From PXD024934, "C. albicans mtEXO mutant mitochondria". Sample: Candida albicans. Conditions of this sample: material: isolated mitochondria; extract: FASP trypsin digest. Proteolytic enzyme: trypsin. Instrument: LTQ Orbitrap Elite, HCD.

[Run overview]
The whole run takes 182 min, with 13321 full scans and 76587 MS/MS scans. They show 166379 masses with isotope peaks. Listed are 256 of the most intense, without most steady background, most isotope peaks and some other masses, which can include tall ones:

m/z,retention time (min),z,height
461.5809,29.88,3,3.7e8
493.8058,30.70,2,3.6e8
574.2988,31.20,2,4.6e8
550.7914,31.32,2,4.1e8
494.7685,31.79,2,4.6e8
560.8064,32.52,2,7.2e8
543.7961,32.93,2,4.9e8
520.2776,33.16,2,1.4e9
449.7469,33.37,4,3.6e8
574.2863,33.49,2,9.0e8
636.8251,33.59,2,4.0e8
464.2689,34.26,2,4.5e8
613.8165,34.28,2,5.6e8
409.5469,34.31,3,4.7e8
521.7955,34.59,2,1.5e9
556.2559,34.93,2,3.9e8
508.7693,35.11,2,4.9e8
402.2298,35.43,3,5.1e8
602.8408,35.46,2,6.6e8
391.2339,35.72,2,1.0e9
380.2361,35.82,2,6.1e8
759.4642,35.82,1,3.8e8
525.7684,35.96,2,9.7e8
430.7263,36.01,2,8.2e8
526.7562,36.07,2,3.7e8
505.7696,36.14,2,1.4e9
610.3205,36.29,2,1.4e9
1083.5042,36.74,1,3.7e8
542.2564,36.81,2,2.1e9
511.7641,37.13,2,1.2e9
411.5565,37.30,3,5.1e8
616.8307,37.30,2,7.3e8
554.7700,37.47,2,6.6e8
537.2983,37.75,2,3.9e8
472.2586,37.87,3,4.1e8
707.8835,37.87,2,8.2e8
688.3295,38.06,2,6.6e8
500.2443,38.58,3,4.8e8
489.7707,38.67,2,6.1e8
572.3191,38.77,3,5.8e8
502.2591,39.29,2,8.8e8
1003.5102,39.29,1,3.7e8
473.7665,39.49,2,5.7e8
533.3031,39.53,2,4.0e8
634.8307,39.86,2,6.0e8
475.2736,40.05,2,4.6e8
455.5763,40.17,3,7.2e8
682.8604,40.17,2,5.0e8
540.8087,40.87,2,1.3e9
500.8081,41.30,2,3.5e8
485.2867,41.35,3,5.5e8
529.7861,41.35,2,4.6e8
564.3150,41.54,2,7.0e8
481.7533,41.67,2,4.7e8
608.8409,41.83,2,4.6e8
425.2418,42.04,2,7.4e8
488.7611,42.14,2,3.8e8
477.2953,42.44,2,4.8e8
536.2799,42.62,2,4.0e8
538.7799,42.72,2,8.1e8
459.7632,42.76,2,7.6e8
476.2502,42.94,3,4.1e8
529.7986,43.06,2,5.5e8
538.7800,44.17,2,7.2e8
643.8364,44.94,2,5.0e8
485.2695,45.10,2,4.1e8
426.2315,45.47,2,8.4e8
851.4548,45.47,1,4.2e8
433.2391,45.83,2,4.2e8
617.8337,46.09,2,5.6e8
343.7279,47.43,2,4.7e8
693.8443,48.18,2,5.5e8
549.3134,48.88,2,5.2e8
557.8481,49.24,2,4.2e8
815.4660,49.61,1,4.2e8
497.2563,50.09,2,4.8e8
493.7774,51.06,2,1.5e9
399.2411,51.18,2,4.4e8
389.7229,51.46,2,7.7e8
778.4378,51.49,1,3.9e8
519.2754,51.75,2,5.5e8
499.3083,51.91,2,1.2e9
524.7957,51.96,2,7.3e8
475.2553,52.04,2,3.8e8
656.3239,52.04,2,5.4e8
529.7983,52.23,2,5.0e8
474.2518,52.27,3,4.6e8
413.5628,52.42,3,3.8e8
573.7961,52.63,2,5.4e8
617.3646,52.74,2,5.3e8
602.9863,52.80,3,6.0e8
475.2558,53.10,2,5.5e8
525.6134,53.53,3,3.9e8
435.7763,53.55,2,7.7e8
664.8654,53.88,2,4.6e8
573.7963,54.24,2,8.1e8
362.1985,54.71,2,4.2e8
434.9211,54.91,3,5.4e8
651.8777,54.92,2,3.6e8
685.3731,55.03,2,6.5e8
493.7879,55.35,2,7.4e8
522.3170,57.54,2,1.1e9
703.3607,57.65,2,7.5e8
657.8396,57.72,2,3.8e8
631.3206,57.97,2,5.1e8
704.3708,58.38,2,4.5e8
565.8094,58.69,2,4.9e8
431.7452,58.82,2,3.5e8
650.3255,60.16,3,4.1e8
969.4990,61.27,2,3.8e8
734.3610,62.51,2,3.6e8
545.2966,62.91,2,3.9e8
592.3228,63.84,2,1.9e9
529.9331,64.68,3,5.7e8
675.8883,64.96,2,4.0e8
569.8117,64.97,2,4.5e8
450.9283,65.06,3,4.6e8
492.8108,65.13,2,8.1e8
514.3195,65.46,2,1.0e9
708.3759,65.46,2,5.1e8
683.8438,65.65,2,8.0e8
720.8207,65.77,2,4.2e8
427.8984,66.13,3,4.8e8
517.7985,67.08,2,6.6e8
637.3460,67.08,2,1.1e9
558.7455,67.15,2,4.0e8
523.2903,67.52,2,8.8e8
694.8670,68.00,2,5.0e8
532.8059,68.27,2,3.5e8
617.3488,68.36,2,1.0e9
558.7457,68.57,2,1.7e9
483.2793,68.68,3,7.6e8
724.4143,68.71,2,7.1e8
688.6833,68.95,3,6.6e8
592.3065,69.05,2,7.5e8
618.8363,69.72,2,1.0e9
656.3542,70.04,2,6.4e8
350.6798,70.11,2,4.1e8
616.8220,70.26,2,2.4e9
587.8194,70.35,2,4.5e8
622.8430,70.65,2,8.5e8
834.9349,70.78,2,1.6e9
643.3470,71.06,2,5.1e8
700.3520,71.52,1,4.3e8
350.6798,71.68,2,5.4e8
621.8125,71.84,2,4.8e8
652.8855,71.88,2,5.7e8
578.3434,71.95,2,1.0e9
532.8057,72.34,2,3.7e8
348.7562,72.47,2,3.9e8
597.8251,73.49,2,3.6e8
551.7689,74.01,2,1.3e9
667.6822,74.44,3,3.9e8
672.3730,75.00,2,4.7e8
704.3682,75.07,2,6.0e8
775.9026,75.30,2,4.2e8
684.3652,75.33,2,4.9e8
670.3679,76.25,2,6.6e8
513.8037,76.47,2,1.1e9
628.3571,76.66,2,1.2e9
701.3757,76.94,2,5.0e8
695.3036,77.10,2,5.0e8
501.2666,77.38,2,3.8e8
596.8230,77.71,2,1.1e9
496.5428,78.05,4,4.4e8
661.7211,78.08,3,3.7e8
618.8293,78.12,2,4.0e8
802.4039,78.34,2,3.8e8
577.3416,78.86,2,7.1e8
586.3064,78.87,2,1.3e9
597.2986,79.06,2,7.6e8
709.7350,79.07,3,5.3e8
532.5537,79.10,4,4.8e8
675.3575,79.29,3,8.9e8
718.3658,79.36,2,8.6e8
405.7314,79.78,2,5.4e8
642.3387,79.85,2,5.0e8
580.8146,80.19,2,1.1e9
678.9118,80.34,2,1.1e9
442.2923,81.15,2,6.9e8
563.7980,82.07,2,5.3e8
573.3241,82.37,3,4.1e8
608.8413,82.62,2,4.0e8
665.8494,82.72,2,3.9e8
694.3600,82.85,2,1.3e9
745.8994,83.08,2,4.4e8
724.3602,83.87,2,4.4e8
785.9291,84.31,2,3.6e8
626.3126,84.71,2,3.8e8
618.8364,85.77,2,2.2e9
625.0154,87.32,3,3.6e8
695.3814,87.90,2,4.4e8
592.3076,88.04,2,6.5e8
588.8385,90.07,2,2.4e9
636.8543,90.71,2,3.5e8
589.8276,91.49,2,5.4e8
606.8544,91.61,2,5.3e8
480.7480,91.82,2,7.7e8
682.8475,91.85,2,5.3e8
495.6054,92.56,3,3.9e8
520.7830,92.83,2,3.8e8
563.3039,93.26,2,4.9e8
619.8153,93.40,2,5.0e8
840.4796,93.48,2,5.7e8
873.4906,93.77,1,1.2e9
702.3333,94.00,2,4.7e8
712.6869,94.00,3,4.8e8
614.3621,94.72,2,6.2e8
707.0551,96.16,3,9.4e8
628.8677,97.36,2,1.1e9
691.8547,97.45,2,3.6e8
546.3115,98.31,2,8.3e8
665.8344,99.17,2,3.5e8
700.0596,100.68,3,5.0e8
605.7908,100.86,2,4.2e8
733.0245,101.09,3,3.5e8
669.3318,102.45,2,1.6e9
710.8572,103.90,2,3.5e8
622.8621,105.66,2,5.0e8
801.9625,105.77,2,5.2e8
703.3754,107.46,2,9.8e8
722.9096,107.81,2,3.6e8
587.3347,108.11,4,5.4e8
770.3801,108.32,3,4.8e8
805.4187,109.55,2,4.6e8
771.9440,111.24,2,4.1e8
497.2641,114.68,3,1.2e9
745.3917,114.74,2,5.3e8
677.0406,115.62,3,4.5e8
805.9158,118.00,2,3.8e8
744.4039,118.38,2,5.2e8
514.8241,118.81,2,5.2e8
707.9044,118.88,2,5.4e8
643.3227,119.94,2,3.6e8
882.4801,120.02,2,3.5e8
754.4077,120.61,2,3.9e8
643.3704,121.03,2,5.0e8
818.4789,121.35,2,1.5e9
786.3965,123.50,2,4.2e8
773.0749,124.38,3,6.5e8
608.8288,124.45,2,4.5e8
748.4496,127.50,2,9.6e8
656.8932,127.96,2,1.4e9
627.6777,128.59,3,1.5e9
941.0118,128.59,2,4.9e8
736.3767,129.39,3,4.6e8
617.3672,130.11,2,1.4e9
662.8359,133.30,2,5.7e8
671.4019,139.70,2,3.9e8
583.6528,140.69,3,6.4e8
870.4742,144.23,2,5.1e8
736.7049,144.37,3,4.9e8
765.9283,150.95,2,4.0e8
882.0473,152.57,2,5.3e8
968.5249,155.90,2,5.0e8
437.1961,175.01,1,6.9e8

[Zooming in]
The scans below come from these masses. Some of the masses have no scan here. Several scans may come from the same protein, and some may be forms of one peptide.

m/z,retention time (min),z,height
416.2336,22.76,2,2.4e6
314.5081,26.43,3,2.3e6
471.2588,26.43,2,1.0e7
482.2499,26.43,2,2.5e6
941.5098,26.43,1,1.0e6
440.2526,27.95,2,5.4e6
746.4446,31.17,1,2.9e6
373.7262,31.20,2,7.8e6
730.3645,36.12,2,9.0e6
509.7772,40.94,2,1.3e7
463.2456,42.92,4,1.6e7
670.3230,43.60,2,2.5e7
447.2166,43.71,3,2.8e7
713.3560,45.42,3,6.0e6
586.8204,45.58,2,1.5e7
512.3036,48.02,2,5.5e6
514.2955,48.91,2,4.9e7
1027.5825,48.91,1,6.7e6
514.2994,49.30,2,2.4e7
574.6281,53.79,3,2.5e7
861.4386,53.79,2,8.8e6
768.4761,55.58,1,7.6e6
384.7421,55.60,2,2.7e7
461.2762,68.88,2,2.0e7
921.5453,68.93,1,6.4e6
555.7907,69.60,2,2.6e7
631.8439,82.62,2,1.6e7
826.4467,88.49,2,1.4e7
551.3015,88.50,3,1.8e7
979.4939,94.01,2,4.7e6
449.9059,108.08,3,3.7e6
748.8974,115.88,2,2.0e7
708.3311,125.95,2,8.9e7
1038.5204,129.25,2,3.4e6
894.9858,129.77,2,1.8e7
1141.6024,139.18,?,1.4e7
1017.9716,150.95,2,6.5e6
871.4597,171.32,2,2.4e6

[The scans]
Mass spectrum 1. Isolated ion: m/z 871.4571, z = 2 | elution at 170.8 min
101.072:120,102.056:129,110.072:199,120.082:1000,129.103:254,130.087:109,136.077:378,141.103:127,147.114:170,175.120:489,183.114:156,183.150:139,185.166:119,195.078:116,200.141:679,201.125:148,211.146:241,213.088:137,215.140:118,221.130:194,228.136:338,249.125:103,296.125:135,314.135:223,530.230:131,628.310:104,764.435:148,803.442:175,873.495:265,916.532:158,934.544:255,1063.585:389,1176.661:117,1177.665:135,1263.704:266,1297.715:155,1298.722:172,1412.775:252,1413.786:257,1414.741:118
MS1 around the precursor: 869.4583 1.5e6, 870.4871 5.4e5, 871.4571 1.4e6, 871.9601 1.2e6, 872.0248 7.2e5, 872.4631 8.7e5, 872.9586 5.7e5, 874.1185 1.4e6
Ion assignments: 175.120: y1 | 764.435: y6 | 934.544: y8 | 1063.585: y9 | 1176.661: y10 | 1263.704: y11 | 916.532: y8-H2O | 213.088: b2-H2O | 314.135: b3-H2O | 102.056: a1 | 120.082: imm. F | 1177.665: y10 isotope
Rank 1: ETTFSIEGLTLFIDR
Estimated probability: 90%
Other possibilities: none found

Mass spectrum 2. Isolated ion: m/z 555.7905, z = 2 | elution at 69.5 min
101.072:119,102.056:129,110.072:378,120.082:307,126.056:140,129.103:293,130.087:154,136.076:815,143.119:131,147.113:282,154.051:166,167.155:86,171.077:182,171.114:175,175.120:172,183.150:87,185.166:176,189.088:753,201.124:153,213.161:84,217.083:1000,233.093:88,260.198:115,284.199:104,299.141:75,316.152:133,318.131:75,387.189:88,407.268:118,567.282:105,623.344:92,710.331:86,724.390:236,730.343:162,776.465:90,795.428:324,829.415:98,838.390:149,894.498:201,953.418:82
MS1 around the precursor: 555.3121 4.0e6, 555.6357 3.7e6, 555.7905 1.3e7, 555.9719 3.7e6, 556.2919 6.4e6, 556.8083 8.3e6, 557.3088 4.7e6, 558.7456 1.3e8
Ion assignments: 147.113: y1 | 260.198: y2 | 407.268: y3 | 623.344: y5 | 724.390: y6 | 795.428: y7 | 894.498: y8 | 217.083: b2 | 316.152: b3 | 387.189: b4 | 129.103: y1-H2O | 130.087: y1-NH3 | 189.088: a2 | 143.119: int. VA-CO | 171.114: int. VA | 318.131: int. TTD | 102.056: imm. E | 120.082: imm. F
Rank 1: SEVATTDFLK
Estimated probability: 99%
Other possibilities: none found

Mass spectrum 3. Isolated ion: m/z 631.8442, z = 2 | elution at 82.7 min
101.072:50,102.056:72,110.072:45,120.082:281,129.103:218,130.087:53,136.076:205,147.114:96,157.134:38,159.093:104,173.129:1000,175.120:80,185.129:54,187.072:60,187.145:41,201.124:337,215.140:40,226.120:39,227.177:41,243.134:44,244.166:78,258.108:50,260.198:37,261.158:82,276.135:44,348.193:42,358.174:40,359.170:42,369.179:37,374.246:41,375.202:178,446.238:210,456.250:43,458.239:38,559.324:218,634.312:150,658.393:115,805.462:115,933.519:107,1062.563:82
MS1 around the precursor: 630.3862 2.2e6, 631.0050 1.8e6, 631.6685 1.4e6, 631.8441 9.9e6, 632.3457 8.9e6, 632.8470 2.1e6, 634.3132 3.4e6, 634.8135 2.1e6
Ion assignments: 147.114: y1 | 261.158: y2 | 375.202: y3 | 446.238: y4 | 559.324: y5 | 658.393: y6 | 805.462: y7 | 933.519: y9 | 1062.563: y10 | 201.124: b2 | 129.103: y1-H2O | 130.087: y1-NH3 | 358.174: y3-NH3 | 369.179: b4-H2O | 173.129: a2 | 157.134: int. LA-CO | 185.129: int. LA | 187.072: int. EG | 215.140: int. LE-CO | 243.134: int. LE | 258.108: int. EGA | 276.135: int. GAF | 102.056: imm. E | 120.082: imm. F
Rank 1: SLEGAFVLANNK
Estimated probability: 99%
Other possibilities: none found

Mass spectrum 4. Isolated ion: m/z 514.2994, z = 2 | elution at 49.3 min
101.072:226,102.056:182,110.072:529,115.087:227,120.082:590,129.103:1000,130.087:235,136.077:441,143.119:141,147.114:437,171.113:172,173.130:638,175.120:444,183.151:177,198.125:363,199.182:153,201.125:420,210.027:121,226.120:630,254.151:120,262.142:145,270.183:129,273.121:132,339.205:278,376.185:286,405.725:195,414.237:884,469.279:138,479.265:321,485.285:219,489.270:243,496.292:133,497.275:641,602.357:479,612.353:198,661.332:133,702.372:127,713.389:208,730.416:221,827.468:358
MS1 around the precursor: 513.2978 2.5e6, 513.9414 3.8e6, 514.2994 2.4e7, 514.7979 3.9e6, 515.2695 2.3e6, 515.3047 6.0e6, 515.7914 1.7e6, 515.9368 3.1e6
Ion assignments: 147.114: y1 | 262.142: y2 | 376.185: y3 | 489.270: y4 | 602.357: y5 | 730.416: y6 | 827.468: y7 | 414.237: y7^2+ | 201.125: b2 | 129.103: y1-H2O | 130.087: y1-NH3 | 713.389: y6-NH3 | 405.725: y7-NH3^2+ | 173.130: a2 | 270.183: a3 | 339.205: int. PQL | 469.279: int. QLIN | 101.072: imm. Q
Rank 1: ISPQLINDK
Estimated probability: 90%
Other possibilities: none found

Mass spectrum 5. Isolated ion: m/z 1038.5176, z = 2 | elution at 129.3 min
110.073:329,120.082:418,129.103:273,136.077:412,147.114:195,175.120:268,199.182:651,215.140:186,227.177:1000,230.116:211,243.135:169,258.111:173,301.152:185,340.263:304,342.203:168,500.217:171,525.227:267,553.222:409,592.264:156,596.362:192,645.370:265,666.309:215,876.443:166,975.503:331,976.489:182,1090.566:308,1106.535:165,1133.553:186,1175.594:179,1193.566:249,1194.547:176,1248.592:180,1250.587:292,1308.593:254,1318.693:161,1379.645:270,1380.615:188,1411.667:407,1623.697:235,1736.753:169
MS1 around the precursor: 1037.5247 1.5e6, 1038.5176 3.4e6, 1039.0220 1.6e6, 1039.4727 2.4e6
Ion assignments: 175.120: y1 | 645.370: y6 | 975.503: y9 | 1106.535: y10 | 1193.566: y11 | 1308.593: y12 | 1379.645: y13 | 1623.697: y15 | 1736.753: y16 | 227.177: b2 | 340.263: b3 | 199.182: a2 | 342.203: int. ILD
Rank 1: IIILDEADSMTNDAQSALR
Estimated probability: 90%
Other possibilities: none found

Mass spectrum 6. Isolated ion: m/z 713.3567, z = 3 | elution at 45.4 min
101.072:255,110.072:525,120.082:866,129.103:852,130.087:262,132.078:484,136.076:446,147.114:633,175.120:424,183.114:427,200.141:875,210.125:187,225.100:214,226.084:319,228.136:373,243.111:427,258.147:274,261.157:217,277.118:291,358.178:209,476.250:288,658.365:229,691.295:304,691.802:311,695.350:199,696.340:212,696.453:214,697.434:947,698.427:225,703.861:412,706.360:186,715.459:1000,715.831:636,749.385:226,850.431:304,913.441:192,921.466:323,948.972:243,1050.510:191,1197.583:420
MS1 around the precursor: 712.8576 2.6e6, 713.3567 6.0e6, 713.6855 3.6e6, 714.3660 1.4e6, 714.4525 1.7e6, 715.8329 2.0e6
Ion assignments: 147.114: y1 | 658.365: y5 | 243.111: b2 | 129.103: y1-H2O | 130.087: y1-NH3 | 258.147: y2-H2O | 225.100: b2-H2O | 226.084: b2-NH3 | 101.072: imm. Q | 110.072: imm. H | 136.076: imm. Y
Rank 1: NQAYEEEKLHHTPWVEK
Estimated probability: 60%
Other possibilities: something else (40%)

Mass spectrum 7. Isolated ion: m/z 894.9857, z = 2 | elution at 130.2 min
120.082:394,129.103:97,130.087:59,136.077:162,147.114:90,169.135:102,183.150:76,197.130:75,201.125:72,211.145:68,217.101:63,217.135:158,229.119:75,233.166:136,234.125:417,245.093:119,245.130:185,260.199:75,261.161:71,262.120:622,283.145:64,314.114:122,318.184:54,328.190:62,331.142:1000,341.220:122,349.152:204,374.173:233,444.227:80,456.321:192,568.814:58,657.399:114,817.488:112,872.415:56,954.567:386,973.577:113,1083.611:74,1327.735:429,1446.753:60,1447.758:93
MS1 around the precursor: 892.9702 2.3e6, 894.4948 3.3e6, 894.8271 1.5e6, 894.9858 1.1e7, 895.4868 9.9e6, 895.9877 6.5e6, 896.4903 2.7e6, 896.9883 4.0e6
Ion assignments: 147.114: y1 | 260.199: y2 | 456.321: y4 | 657.399: y6 | 954.567: y9 | 1083.611: y10 | 1327.735: y12 | 262.120: b2 | 349.152: b3 | 129.103: y1-H2O | 130.087: y1-NH3 | 245.093: b2-NH3 | 331.142: b3-H2O | 444.227: b4-H2O | 234.125: a2 | 169.135: int. PV-CO | 183.150: int. LP-CO | 197.130: int. PV | 201.125: int. SL | 211.145: int. LP | 217.135: int. PF-CO | 245.130: int. PF | 374.173: int. PFE | 120.082: imm. F
Rank 1: NFSLPFEPTVSNPVIK
Estimated probability: 99%
Other possibilities: none found

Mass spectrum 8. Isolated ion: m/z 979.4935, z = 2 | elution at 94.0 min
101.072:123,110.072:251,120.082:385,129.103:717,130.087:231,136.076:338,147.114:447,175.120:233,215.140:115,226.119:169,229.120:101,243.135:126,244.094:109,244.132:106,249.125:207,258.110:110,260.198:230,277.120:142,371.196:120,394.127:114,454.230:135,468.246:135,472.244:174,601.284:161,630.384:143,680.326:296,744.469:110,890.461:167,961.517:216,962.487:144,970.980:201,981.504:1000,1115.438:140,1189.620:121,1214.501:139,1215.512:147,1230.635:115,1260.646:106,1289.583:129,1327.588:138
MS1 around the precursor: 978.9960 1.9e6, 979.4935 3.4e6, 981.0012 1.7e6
Ion assignments: 147.114: y1 | 260.198: y2 | 630.384: y5 | 277.120: b2 | 1115.438: b9 | 1214.501: b10 | 1327.588: b11 | 129.103: y1-H2O | 130.087: y1-NH3 | 249.125: a2 | 371.196: int. IQE | 101.072: imm. Q | 110.072: imm. H | 120.082: imm. F | 1215.512: b10 isotope
Rank 1: FESENNEHQVIQELLK via the M+1 peak
Estimated probability: 90%
Other possibilities: none found

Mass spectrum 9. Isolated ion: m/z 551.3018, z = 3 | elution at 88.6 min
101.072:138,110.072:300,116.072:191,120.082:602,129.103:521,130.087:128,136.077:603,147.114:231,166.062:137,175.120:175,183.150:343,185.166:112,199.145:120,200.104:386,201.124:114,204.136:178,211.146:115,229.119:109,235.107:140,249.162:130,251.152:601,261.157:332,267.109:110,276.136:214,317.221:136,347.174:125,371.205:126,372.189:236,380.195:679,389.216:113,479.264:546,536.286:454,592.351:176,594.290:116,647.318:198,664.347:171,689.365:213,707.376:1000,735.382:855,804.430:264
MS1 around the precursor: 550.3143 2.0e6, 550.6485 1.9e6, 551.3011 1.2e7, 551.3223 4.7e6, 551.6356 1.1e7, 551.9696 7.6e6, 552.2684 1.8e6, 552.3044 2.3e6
Ion assignments: 147.114: y1 | 261.157: y2 | 389.216: y3 | 536.286: y4 | 664.347: y5 | 735.382: y6 | 251.152: b2 | 380.195: b3 | 479.264: b4 | 592.351: b5 | 707.376: b6 | 804.430: b7 | 129.103: y1-H2O | 130.087: y1-NH3 | 371.205: y3-H2O | 372.189: y3-NH3 | 647.318: y5-NH3 | 689.365: b6-H2O | 183.150: int. PI-CO | 200.104: int. AQ | 201.124: int. EV-CO | 211.146: int. PI | 229.119: int. EV | 267.109: int. HE | 276.136: int. QF | 347.174: int. AQF | 101.072: imm. Q | 110.072: imm. H | 120.082: imm. F
Rank 1: LHEVIDPIAQFQNK
Estimated probability: 99%
Other possibilities: none found

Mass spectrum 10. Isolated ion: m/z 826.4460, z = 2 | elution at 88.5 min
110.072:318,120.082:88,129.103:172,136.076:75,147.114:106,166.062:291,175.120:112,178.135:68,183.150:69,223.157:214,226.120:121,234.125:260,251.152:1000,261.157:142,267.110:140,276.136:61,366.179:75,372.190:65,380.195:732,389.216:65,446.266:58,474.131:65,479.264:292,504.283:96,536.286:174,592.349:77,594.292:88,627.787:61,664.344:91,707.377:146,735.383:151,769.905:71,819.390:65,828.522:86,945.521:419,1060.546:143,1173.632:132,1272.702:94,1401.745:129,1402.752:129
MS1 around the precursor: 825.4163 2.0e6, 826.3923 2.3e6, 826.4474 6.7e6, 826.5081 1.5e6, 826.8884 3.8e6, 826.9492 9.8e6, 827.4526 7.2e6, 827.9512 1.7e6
Same neutral mass as scan 9, in a different charge state and at about the same time. Recurring here: scan 9's b5, b6, y1, y2, y3, y4, y5 and y6.
Ion assignments: 147.114: y1 | 261.157: y2 | 389.216: y3 | 536.286: y4 | 664.344: y5 | 735.383: y6 | 945.521: y8 | 1060.546: y9 | 1173.632: y10 | 1272.702: y11 | 1401.745: y12 | 769.905: y13^2+ | 251.152: b2 | 380.195: b3 | 479.264: b4 | 592.349: b5 | 707.377: b6 | 129.103: y1-H2O | 372.190: y3-NH3 | 223.157: a2 | 267.110: int. HE | 276.136: int. QF | 366.179: int. HEV | 110.072: imm. H | 120.082: imm. F | 1402.752: y12 isotope
Rank 1: LHEVIDPIAQFQNK
Estimated probability: 99%
Other possibilities: none found

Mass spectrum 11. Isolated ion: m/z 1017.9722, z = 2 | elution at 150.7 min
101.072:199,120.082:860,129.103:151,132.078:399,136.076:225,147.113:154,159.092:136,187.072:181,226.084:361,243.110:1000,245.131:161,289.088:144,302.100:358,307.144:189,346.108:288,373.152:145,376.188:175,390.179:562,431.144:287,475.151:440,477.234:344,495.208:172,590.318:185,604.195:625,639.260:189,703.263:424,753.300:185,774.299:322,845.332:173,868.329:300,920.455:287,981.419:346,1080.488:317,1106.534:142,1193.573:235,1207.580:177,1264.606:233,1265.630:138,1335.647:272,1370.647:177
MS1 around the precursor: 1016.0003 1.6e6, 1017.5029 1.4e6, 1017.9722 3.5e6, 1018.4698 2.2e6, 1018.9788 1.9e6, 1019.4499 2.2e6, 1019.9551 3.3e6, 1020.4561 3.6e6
Ion assignments: 147.113: y1 | 376.188: y3 | 477.234: y4 | 590.318: y5 | 920.455: y8 | 1106.534: y9 | 1207.580: y10 | 1370.647: y11 | 243.110: b2 | 390.179: b3 | 129.103: y1-H2O | 226.084: b2-NH3 | 373.152: b3-NH3 | 101.072: imm. Q | 120.082: imm. F | 136.076: imm. Y | 159.092: imm. W
Rank 1: NQFFQYTWGSWLTNDK
Estimated probability: 99%
Other possibilities: none found

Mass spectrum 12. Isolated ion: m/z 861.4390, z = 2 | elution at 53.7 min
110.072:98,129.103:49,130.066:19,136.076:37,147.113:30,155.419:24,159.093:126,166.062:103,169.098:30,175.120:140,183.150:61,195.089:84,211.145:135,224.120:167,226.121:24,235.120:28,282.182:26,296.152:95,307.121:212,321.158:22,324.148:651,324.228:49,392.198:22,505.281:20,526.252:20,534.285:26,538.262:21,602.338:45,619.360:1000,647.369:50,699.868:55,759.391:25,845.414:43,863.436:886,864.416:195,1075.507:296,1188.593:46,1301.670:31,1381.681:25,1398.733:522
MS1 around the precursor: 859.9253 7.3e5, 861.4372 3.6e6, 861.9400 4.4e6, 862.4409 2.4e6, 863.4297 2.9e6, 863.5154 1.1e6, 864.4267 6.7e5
Ion assignments: 175.120: y1 | 863.436: y7 | 1188.593: y10 | 1301.670: y11 | 1398.733: y12 | 699.868: y12^2+ | 324.148: b2 | 534.285: b4 | 647.369: b5 | 538.262: b9^2+ | 845.414: y7-H2O | 759.391: y13-H2O^2+ | 296.152: a2 | 183.150: int. PL-CO | 211.145: int. PL | 235.120: int. HP | 324.228: int. PLL | 110.072: imm. H | 159.093: imm. W
Rank 1: WHPLLPDSEETNKR
Estimated probability: 99%
Other possibilities: none found

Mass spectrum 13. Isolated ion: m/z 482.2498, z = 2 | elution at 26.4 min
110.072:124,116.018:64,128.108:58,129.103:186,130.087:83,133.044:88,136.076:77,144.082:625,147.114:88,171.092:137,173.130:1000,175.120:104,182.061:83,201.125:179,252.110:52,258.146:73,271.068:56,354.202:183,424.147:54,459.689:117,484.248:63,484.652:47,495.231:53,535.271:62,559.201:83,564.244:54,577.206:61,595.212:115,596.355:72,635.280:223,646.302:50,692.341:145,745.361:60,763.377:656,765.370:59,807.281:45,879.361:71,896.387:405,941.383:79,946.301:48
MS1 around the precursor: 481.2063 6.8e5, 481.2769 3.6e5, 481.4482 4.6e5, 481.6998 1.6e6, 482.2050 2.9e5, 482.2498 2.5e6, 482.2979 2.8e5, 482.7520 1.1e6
Ion assignments: 147.114: y1 | 692.341: y6 | 763.377: y7 | 201.125: b2 | 129.103: y1-H2O | 130.087: y1-NH3 | 745.361: y7-H2O | 173.130: a2 | 110.072: imm. H
Rank 1: SIASIHEGK and a sodium ion in place of a proton (+21.982 Da), position not fixed by the fragments
Estimated probability: 40%
Other possibilities: something else (60%)

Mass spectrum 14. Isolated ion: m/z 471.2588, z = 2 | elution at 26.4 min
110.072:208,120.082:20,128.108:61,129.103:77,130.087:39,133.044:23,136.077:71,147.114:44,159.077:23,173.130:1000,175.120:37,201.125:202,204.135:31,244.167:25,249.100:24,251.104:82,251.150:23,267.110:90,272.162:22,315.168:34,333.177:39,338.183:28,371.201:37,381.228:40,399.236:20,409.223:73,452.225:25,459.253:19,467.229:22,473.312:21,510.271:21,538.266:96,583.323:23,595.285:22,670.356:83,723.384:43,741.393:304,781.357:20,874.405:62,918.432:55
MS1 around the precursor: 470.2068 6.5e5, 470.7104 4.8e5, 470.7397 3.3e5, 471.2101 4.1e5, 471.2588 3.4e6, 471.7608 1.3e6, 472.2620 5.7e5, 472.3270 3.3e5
Ion assignments: 147.114: y1 | 204.135: y2 | 333.177: y3 | 583.323: y5 | 670.356: y6 | 741.393: y7 | 371.201: y7^2+ | 201.125: b2 | 272.162: b3 | 129.103: y1-H2O | 130.087: y1-NH3 | 315.168: y3-H2O | 452.225: y4-H2O | 723.384: y7-H2O | 173.130: a2 | 244.167: a3 | 159.077: int. AS | 249.100: int. HE-H2O | 251.150: int. IH | 267.110: int. HE | 338.183: int. SIH | 409.223: int. ASIH | 467.229: int. SIHE | 110.072: imm. H
Rank 1: SIASIHEGK
Estimated probability: 99%
Other possibilities: none found

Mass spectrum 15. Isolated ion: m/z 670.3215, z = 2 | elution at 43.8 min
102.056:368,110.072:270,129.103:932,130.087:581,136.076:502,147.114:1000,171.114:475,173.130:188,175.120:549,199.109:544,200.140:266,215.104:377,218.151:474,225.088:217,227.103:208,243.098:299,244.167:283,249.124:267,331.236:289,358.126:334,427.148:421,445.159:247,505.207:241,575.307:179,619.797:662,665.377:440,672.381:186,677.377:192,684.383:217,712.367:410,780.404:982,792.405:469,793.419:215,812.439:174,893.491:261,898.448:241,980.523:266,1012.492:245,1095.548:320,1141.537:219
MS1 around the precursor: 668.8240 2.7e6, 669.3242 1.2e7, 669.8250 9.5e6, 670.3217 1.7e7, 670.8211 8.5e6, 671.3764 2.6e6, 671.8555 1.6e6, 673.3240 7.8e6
Ion assignments: 147.114: y1 | 218.151: y2 | 331.236: y3 | 575.307: y5 | 712.367: y6 | 898.448: y7 | 1012.492: y8 | 1141.537: y9 | 619.797: y10^2+ | 199.109: b2 | 505.207: b8^2+ | 129.103: y1-H2O | 130.087: y1-NH3 | 200.140: y2-H2O | 171.114: a2 | 102.056: imm. E | 110.072: imm. H
Rank 1: TPENWHEDLAK
Estimated probability: 99%
Other possibilities: none found

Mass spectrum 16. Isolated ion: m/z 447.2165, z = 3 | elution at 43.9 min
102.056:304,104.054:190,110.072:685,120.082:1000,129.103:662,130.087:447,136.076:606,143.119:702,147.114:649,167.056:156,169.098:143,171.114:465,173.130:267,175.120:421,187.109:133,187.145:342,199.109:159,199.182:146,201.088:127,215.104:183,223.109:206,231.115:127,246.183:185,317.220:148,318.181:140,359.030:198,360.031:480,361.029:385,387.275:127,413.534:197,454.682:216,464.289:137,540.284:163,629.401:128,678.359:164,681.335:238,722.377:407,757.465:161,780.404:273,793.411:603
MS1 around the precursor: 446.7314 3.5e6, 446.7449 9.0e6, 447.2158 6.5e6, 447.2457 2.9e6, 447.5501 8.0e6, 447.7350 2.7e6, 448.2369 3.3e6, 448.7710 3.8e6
Ion assignments: 147.114: y1 | 413.534: y10^3+ | 199.109: b2 | 129.103: y1-H2O | 130.087: y1-NH3 | 171.114: a2 | 102.056: imm. E | 110.072: imm. H
Rank 1: TPENWHEDLAK
Estimated probability: 60%
Other possibilities: something else (40%)

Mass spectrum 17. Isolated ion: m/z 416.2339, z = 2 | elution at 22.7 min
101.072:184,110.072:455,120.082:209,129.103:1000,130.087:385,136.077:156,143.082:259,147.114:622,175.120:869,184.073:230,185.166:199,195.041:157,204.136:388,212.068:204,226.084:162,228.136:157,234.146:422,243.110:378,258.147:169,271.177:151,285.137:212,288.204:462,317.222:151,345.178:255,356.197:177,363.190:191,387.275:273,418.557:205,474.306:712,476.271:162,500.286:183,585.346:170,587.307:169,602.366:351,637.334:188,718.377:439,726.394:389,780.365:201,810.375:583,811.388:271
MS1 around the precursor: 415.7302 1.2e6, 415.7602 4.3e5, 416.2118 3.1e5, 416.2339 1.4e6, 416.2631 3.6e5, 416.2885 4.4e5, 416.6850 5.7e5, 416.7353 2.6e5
Ion assignments: 147.114: y1 | 234.146: y2 | 363.190: y3 | 476.271: y4 | 718.377: y6 | 228.136: b2 | 356.197: b3 | 129.103: y1-H2O | 130.087: y1-NH3 | 345.178: y3-H2O | 587.307: y5-NH3 | 101.072: imm. Q
Rank 1: INQLESK
Estimated probability: 95%
Other possibilities: none found

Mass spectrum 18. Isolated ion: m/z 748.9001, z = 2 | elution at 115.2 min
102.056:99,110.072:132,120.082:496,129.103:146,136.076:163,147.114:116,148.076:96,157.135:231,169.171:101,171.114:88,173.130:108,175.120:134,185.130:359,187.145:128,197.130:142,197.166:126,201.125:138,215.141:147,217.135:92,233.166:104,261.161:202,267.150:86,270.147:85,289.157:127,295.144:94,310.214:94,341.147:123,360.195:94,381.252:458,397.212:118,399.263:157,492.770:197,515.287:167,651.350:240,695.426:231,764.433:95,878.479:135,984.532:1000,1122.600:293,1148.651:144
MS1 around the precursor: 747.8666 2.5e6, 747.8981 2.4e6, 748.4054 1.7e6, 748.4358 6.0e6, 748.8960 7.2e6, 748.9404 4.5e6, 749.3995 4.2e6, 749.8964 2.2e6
Ion assignments: 175.120: y1 | 651.350: y5 | 764.433: y6 | 878.479: y7 | 1122.600: y9 | 201.125: b2 | 270.147: b3-H2O | 173.130: a2 | 102.056: imm. E | 120.082: imm. F | 136.076: imm. Y
Rank 1: LSSSPFNIAYLER
Estimated probability: 90%
Other possibilities: none found

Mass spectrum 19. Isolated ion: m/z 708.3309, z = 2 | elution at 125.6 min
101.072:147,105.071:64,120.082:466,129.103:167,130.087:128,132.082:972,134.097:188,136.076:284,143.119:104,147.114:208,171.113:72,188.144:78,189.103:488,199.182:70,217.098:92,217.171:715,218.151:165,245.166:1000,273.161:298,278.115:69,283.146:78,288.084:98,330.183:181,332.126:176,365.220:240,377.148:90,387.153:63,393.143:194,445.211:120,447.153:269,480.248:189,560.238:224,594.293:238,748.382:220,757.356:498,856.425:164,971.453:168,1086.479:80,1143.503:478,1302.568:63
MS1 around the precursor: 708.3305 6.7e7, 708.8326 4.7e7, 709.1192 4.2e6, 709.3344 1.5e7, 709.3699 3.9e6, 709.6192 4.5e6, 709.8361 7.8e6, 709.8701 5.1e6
Ion assignments: nothing assigned
Rank 1: no confident match

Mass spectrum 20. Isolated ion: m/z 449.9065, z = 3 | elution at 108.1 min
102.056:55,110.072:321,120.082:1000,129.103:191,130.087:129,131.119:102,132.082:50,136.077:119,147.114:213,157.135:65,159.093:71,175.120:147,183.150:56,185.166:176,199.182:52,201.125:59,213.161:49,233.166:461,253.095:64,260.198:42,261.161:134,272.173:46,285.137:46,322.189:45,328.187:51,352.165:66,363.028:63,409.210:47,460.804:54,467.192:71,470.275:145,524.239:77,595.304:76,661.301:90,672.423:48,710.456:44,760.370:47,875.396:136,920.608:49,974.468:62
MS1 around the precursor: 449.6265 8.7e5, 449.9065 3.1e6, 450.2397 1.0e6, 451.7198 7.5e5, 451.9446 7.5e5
Ion assignments: 147.114: y1 | 409.210: y3 | 524.239: y4 | 661.301: y5 | 760.370: y6 | 875.396: y7 | 974.468: y8 | 261.161: b2 | 129.103: y1-H2O | 130.087: y1-NH3 | 233.166: a2 | 185.166: int. LV-CO | 213.161: int. LV | 253.095: int. HD | 328.187: int. LVD | 352.165: int. DVH | 467.192: int. DVHD | 110.072: imm. H | 120.082: imm. F
Rank 1: LFLVDVHDFDK
Estimated probability: 99%
Other possibilities: none found

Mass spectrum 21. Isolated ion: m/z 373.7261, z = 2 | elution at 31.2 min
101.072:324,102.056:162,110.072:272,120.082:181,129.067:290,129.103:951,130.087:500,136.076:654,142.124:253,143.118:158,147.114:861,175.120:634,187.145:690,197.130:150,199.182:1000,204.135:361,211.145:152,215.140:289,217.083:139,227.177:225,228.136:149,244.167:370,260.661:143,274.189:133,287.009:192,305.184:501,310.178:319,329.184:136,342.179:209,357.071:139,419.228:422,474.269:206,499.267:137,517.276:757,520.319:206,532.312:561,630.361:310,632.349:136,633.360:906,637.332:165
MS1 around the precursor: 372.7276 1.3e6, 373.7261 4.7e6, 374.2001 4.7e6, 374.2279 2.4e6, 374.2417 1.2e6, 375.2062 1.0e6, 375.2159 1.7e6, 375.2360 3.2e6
Ion assignments: 147.114: y1 | 204.135: y2 | 305.184: y3 | 419.228: y4 | 532.312: y5 | 633.360: y6 | 215.140: b2 | 129.103: y1-H2O | 130.087: y1-NH3 | 197.130: b2-H2O | 187.145: a2 | 329.184: int. TLN
Rank 1: ITLNTGK
Estimated probability: 99%
Other possibilities: none found

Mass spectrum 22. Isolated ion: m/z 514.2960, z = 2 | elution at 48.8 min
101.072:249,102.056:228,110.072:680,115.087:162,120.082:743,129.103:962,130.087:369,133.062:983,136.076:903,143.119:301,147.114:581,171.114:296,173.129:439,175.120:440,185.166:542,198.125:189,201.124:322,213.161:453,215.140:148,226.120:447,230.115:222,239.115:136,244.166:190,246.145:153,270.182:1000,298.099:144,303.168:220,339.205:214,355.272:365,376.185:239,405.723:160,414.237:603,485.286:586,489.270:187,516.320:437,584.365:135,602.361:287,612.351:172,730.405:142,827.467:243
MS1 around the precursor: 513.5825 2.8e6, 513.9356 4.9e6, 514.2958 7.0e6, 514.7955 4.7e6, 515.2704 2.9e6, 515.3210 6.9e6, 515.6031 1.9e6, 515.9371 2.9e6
The same precursor as scan 4. Recurring here: that scan's b2, y1, y3, y4, y7 and y7^2+.
Ion assignments: 147.114: y1 | 376.185: y3 | 489.270: y4 | 827.467: y7 | 414.237: y7^2+ | 201.124: b2 | 129.103: y1-H2O | 130.087: y1-NH3 | 405.723: y7-NH3^2+ | 173.129: a2 | 270.182: a3 | 339.205: int. PQL | 101.072: imm. Q
Rank 1: ISPQLINDK
Estimated probability: 99%
Other possibilities: none found

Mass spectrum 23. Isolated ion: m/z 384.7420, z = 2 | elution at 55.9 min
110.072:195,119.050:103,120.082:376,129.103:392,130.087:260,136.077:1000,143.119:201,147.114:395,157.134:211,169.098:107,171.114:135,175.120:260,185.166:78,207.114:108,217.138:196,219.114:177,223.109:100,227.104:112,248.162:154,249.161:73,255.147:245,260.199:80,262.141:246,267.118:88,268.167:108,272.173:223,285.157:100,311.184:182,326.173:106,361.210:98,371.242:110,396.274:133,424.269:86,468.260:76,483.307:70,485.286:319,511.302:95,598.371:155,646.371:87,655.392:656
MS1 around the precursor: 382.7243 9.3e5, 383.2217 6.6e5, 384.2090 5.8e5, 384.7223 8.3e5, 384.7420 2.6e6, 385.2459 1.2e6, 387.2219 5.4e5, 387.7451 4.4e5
Ion assignments: 175.120: y1 | 272.173: y2 | 371.242: y3 | 485.286: y4 | 598.371: y5 | 655.392: y6 | 171.114: b2 | 255.147: y2-NH3 | 468.260: y4-NH3 | 143.119: a2 | 285.157: int. GLN
Rank 1: LGLNVPR
Estimated probability: 99%
Other possibilities: none found
Probably mixed in: RPGLSYLVDK (3+), giving 147.114: y1 | 262.141: y2 | 311.184: b3 | 361.210: y3 | 424.269: b4 | 511.302: b5

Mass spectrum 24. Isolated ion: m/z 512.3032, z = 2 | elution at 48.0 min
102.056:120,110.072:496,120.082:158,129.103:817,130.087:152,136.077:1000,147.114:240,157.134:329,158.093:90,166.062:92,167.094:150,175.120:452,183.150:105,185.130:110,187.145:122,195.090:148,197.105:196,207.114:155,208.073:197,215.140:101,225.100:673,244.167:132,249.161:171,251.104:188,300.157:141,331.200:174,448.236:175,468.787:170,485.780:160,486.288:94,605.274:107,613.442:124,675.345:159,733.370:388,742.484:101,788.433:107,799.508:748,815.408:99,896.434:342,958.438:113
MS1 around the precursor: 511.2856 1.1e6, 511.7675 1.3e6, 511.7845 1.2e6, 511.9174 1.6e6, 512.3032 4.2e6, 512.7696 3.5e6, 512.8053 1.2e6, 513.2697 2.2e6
Ion assignments: 175.120: y1 | 613.442: y5 | 742.484: y6 | 799.508: y7 | 468.787: y8^2+ | 225.100: b2 | 158.093: y1-NH3 | 197.105: a2 | 300.157: int. GEI | 102.056: imm. E | 110.072: imm. H
Rank 1: SHGEIIVLR
Estimated probability: 99%
Other possibilities: none found

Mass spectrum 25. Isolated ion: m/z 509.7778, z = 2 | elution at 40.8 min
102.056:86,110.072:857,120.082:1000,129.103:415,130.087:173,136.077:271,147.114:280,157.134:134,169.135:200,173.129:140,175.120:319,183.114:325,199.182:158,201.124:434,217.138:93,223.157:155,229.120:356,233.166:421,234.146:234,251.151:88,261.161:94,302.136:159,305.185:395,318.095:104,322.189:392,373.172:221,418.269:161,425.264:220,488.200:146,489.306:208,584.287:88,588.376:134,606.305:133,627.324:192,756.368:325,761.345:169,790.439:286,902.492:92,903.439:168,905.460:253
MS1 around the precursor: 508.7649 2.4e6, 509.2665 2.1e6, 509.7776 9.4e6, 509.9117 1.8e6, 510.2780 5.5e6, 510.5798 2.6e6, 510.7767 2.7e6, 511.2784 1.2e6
Ion assignments: 147.114: y1 | 234.146: y2 | 305.185: y3 | 418.269: y4 | 489.306: y5 | 588.376: y6 | 790.439: y8 | 905.460: y9 | 229.120: b2 | 129.103: y1-H2O | 130.087: y1-NH3 | 201.124: a2 | 302.136: int. SDV | 318.095: int. DSD | 373.172: int. SDVA
Rank 1: LDSDVAIASK
Estimated probability: 99%
Other possibilities: none found

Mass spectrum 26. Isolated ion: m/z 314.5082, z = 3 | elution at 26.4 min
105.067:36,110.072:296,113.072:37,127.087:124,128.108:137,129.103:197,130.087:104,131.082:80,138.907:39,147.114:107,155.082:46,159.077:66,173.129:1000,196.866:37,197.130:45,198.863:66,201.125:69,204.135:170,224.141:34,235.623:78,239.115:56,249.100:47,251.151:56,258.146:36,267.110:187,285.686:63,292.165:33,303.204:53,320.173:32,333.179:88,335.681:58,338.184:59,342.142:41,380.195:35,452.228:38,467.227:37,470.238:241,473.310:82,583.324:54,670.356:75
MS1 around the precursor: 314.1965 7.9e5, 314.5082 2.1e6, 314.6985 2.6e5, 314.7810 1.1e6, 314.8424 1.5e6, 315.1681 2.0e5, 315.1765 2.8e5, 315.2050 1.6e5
The same neutral mass as scan 14, in a different charge state and at about the same time. Shared peaks include scan 14's b2, y1, y2, y3, y5 and y6.
Ion assignments: 147.114: y1 | 204.135: y2 | 333.179: y3 | 470.238: y4 | 235.623: y4^2+ | 583.324: y5 | 292.165: y5^2+ | 670.356: y6 | 335.681: y6^2+ | 201.125: b2 | 129.103: y1-H2O | 130.087: y1-NH3 | 452.228: y4-H2O | 173.129: a2 | 131.082: int. AS-CO | 159.077: int. AS | 239.115: int. HE-CO | 249.100: int. HE-H2O | 251.151: int. IH | 267.110: int. HE | 320.173: int. SIH-H2O | 338.184: int. SIH | 380.195: int. IHE | 467.227: int. SIHE | 110.072: imm. H
Rank 1: SIASIHEGK
Estimated probability: 99%
Other possibilities: none found

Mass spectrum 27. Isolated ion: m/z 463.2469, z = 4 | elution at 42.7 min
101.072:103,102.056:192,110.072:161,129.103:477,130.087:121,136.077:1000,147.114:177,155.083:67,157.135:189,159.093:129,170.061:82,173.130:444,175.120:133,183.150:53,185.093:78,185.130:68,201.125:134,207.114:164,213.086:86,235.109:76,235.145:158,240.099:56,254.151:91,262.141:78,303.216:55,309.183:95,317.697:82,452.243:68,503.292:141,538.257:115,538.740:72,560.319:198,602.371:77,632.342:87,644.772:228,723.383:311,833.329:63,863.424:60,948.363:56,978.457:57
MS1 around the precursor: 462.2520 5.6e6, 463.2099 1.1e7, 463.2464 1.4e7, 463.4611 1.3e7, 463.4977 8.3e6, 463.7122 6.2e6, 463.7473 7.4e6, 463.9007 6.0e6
Compared with scan 12, this peptide measures about 128.10 Da heavier. The peaks in common include that scan's y1 and y7. Shifted by that mass: scan 12's b2 to 452.243 (b3 here).
Ion assignments: 175.120: y1 | 303.216: y2 | 863.424: y7 | 978.457: y8 | 538.257: y9^2+ | 452.243: b3 | 102.056: imm. E | 110.072: imm. H | 159.093: imm. W
Rank 1: KWHPLLPDSEETNKR
Estimated probability: 90%
Other possibilities: none found

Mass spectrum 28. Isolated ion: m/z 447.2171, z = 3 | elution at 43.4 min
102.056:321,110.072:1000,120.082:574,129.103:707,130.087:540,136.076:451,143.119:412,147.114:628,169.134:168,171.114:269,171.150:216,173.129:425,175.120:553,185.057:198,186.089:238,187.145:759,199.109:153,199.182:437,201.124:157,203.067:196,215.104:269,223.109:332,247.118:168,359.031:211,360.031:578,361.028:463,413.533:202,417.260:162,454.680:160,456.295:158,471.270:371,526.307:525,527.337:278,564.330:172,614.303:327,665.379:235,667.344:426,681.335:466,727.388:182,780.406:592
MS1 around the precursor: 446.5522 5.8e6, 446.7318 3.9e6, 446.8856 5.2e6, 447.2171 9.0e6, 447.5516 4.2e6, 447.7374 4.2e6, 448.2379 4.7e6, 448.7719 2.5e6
Ion assignments: 147.114: y1 | 413.533: y10^3+ | 199.109: b2 | 129.103: y1-H2O | 130.087: y1-NH3 | 201.124: y2-NH3 | 171.114: a2 | 102.056: imm. E | 110.072: imm. H
Rank 1: TPENWHEDLAK
Estimated probability: 60%
Other possibilities: something else (40%)

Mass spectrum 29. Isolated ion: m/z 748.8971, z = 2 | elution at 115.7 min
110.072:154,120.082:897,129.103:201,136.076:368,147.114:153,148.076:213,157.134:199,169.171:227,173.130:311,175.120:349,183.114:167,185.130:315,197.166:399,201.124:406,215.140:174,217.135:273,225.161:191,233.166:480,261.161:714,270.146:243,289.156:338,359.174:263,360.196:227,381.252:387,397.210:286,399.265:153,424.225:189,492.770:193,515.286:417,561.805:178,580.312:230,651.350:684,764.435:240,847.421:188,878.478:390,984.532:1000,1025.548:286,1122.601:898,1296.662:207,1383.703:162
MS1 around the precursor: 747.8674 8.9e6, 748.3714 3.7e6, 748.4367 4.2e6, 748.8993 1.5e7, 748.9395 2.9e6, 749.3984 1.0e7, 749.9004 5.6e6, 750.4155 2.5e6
The same precursor as scan 18. Recurring here: scan 18's b2, y1, y5, y6, y7 and y9.
Ion assignments: 175.120: y1 | 580.312: y4 | 651.350: y5 | 764.435: y6 | 878.478: y7 | 1025.548: y8 | 1122.601: y9 | 561.805: y9^2+ | 1296.662: y11 | 1383.703: y12 | 201.124: b2 | 183.114: b2-H2O | 270.146: b3-H2O | 173.130: a2 | 157.134: int. IA-CO | 185.130: int. IA | 359.174: int. PFN | 120.082: imm. F | 136.076: imm. Y
Rank 1: LSSSPFNIAYLER
Estimated probability: 99%
Other possibilities: none found

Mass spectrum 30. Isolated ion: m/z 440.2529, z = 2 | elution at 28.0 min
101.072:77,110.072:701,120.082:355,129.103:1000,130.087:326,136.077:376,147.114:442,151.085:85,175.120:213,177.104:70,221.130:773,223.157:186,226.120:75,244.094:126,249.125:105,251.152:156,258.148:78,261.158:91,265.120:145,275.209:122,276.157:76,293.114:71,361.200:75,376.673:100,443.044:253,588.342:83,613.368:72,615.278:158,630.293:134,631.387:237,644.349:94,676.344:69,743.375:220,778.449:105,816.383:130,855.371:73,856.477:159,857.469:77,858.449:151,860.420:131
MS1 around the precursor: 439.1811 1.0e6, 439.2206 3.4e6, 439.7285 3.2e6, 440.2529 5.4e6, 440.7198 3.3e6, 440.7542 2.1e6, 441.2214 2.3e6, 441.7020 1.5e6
Ion assignments: 147.114: y1 | 275.209: y2 | 631.387: y5 | 778.449: y6 | 249.125: b2 | 129.103: y1-H2O | 130.087: y1-NH3 | 613.368: y5-H2O | 221.130: a2 | 120.082: imm. F
Rank 1: TFENLKK
Estimated probability: 65%
Other possibilities: something else (35%)

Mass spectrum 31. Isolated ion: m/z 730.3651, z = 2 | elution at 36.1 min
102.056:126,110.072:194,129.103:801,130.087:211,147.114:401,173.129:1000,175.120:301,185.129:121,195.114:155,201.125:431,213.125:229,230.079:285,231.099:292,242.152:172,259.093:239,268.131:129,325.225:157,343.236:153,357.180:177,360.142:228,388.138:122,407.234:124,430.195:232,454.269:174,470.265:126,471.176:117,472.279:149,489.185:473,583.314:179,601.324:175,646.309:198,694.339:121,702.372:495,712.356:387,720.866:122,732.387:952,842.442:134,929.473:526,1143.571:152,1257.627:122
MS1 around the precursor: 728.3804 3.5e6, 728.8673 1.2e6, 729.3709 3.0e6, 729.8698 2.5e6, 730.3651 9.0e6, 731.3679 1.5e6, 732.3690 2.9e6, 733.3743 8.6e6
Ion assignments: 147.114: y1 | 842.442: y7 | 929.473: y8 | 1143.571: y10 | 201.125: b2 | 430.195: b4 | 129.103: y1-H2O | 130.087: y1-NH3 | 343.236: y3-H2O | 173.129: a2 | 102.056: imm. E | 110.072: imm. H
Rank 1: SLNDVSSQEHTIK via the M+2 peak
Estimated probability: 85%
Other possibilities: something else (15%)

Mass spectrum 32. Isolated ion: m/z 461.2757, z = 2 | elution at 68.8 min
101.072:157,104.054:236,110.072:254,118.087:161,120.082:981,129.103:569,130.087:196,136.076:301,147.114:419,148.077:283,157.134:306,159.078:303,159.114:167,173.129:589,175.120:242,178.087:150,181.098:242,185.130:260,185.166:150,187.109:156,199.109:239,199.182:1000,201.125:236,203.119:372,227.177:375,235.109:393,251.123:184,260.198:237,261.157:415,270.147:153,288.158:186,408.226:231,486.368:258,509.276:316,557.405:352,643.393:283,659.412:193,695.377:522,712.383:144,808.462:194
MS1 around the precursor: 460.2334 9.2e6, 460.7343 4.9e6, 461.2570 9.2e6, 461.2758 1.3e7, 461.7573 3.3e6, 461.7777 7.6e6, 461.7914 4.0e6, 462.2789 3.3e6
Ion assignments: 147.114: y1 | 261.157: y2 | 408.226: y3 | 509.276: y4 | 695.377: y6 | 808.462: y7 | 227.177: b2 | 129.103: y1-H2O | 130.087: y1-NH3 | 199.182: a2 | 270.147: int. SVT-H2O | 288.158: int. SVT | 120.082: imm. F
Rank 1: ILSVTFNK
Estimated probability: 99%
Other possibilities: none found

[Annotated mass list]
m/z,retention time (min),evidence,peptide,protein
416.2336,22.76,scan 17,INQLESK,AIM9
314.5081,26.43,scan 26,SIASIHEGK,AIM9
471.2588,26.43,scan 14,SIASIHEGK,AIM9
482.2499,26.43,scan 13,SIASIHEGK + a sodium ion in place of a proton (+21.982 Da) (site open) (only a guess),"AIM9, if the peptide is right"
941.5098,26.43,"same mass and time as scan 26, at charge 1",SIASIHEGK,AIM9
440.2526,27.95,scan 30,TFENLKK (uncertain),"AIM9, if the peptide is right"
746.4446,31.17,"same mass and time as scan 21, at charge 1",ITLNTGK,AIM9
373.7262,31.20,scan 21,ITLNTGK,AIM9
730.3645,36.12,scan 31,SLNDVSSQEHTIK via the M+2 peak,RFC2
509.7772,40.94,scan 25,LDSDVAIASK,AIM9
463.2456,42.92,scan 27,KWHPLLPDSEETNKR,AIM9
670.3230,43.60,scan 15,TPENWHEDLAK,ATPase associated with various cellular activities (AAA) family protein (A0A8H6BY62)
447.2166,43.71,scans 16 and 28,TPENWHEDLAK (uncertain),"ATPase associated with various cellular activities (AAA) family protein (A0A8H6BY62), if the peptide is right"
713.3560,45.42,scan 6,NQAYEEEKLHHTPWVEK (uncertain),"RFC2, if the peptide is right"
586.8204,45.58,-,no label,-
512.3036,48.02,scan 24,SHGEIIVLR,SWI6
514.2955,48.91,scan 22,ISPQLINDK,AIM9
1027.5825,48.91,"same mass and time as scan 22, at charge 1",ISPQLINDK,AIM9
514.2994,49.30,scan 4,ISPQLINDK,AIM9
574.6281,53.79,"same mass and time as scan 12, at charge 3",WHPLLPDSEETNKR,AIM9
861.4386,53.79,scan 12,WHPLLPDSEETNKR,AIM9
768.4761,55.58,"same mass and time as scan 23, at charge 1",LGLNVPR,AIM9
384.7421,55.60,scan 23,LGLNVPR,AIM9
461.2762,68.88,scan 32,ILSVTFNK,AIM9
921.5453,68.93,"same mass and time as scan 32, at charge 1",ILSVTFNK,AIM9
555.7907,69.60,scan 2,SEVATTDFLK,AIM9
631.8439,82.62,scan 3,SLEGAFVLANNK,AIM9
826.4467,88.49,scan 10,LHEVIDPIAQFQNK,AIM9
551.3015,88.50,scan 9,LHEVIDPIAQFQNK,AIM9
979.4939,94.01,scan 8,FESENNEHQVIQELLK via the M+1 peak,RFC2
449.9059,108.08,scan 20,LFLVDVHDFDK,SWI6
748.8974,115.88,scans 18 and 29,LSSSPFNIAYLER,ATPase associated with various cellular activities (AAA) family protein (A0A8H6BY62)
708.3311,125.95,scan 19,no label,-
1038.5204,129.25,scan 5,IIILDEADSMTNDAQSALR,RFC2
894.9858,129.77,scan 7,NFSLPFEPTVSNPVIK,ATPase associated with various cellular activities (AAA) family protein (A0A8H6BY62)
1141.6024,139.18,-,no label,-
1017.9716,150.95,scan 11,NQFFQYTWGSWLTNDK,AIM9
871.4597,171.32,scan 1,ETTFSIEGLTLFIDR,AIM9

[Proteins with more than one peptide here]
- Scans 1, 2, 3, 4, 9, 10, 11, 12, 14, 17, 21, 22, 23, 25, 26, 27 and 32: 14 peptides of Altered inheritance of mitochondria protein 9, mitochondrial (AIM9, Q5A922). These scans cover residues 61-76, 83-104, 110-121, 135-143, 150-156, 166-175, 178-187, 190-196, 226-262 and 377-385 of its 624 residues. Scans 13 and 30 may belong here too.
- Scans 5, 8 and 31: 3 peptides of Replication factor C subunit 2 (RFC2, A0A1D8PQP2). These scans cover residues 34-46, 135-153 and 211-226 of its 363 residues. Scan 6 may belong here too.
- Scans 7, 15, 18 and 29: 3 peptides of ATPase associated with various cellular activities (AAA) family protein (FOB64_003708, A0A8H6BY62). These scans cover residues 43-53 and 60-88 of its 764 residues. Scans 16 and 28 may belong here too.
- Scans 20 and 24: 2 peptides of Transcriptional regulator (SWI6, A0A1D8PED2). These scans cover residues 81-89 and 177-187 of its 729 residues.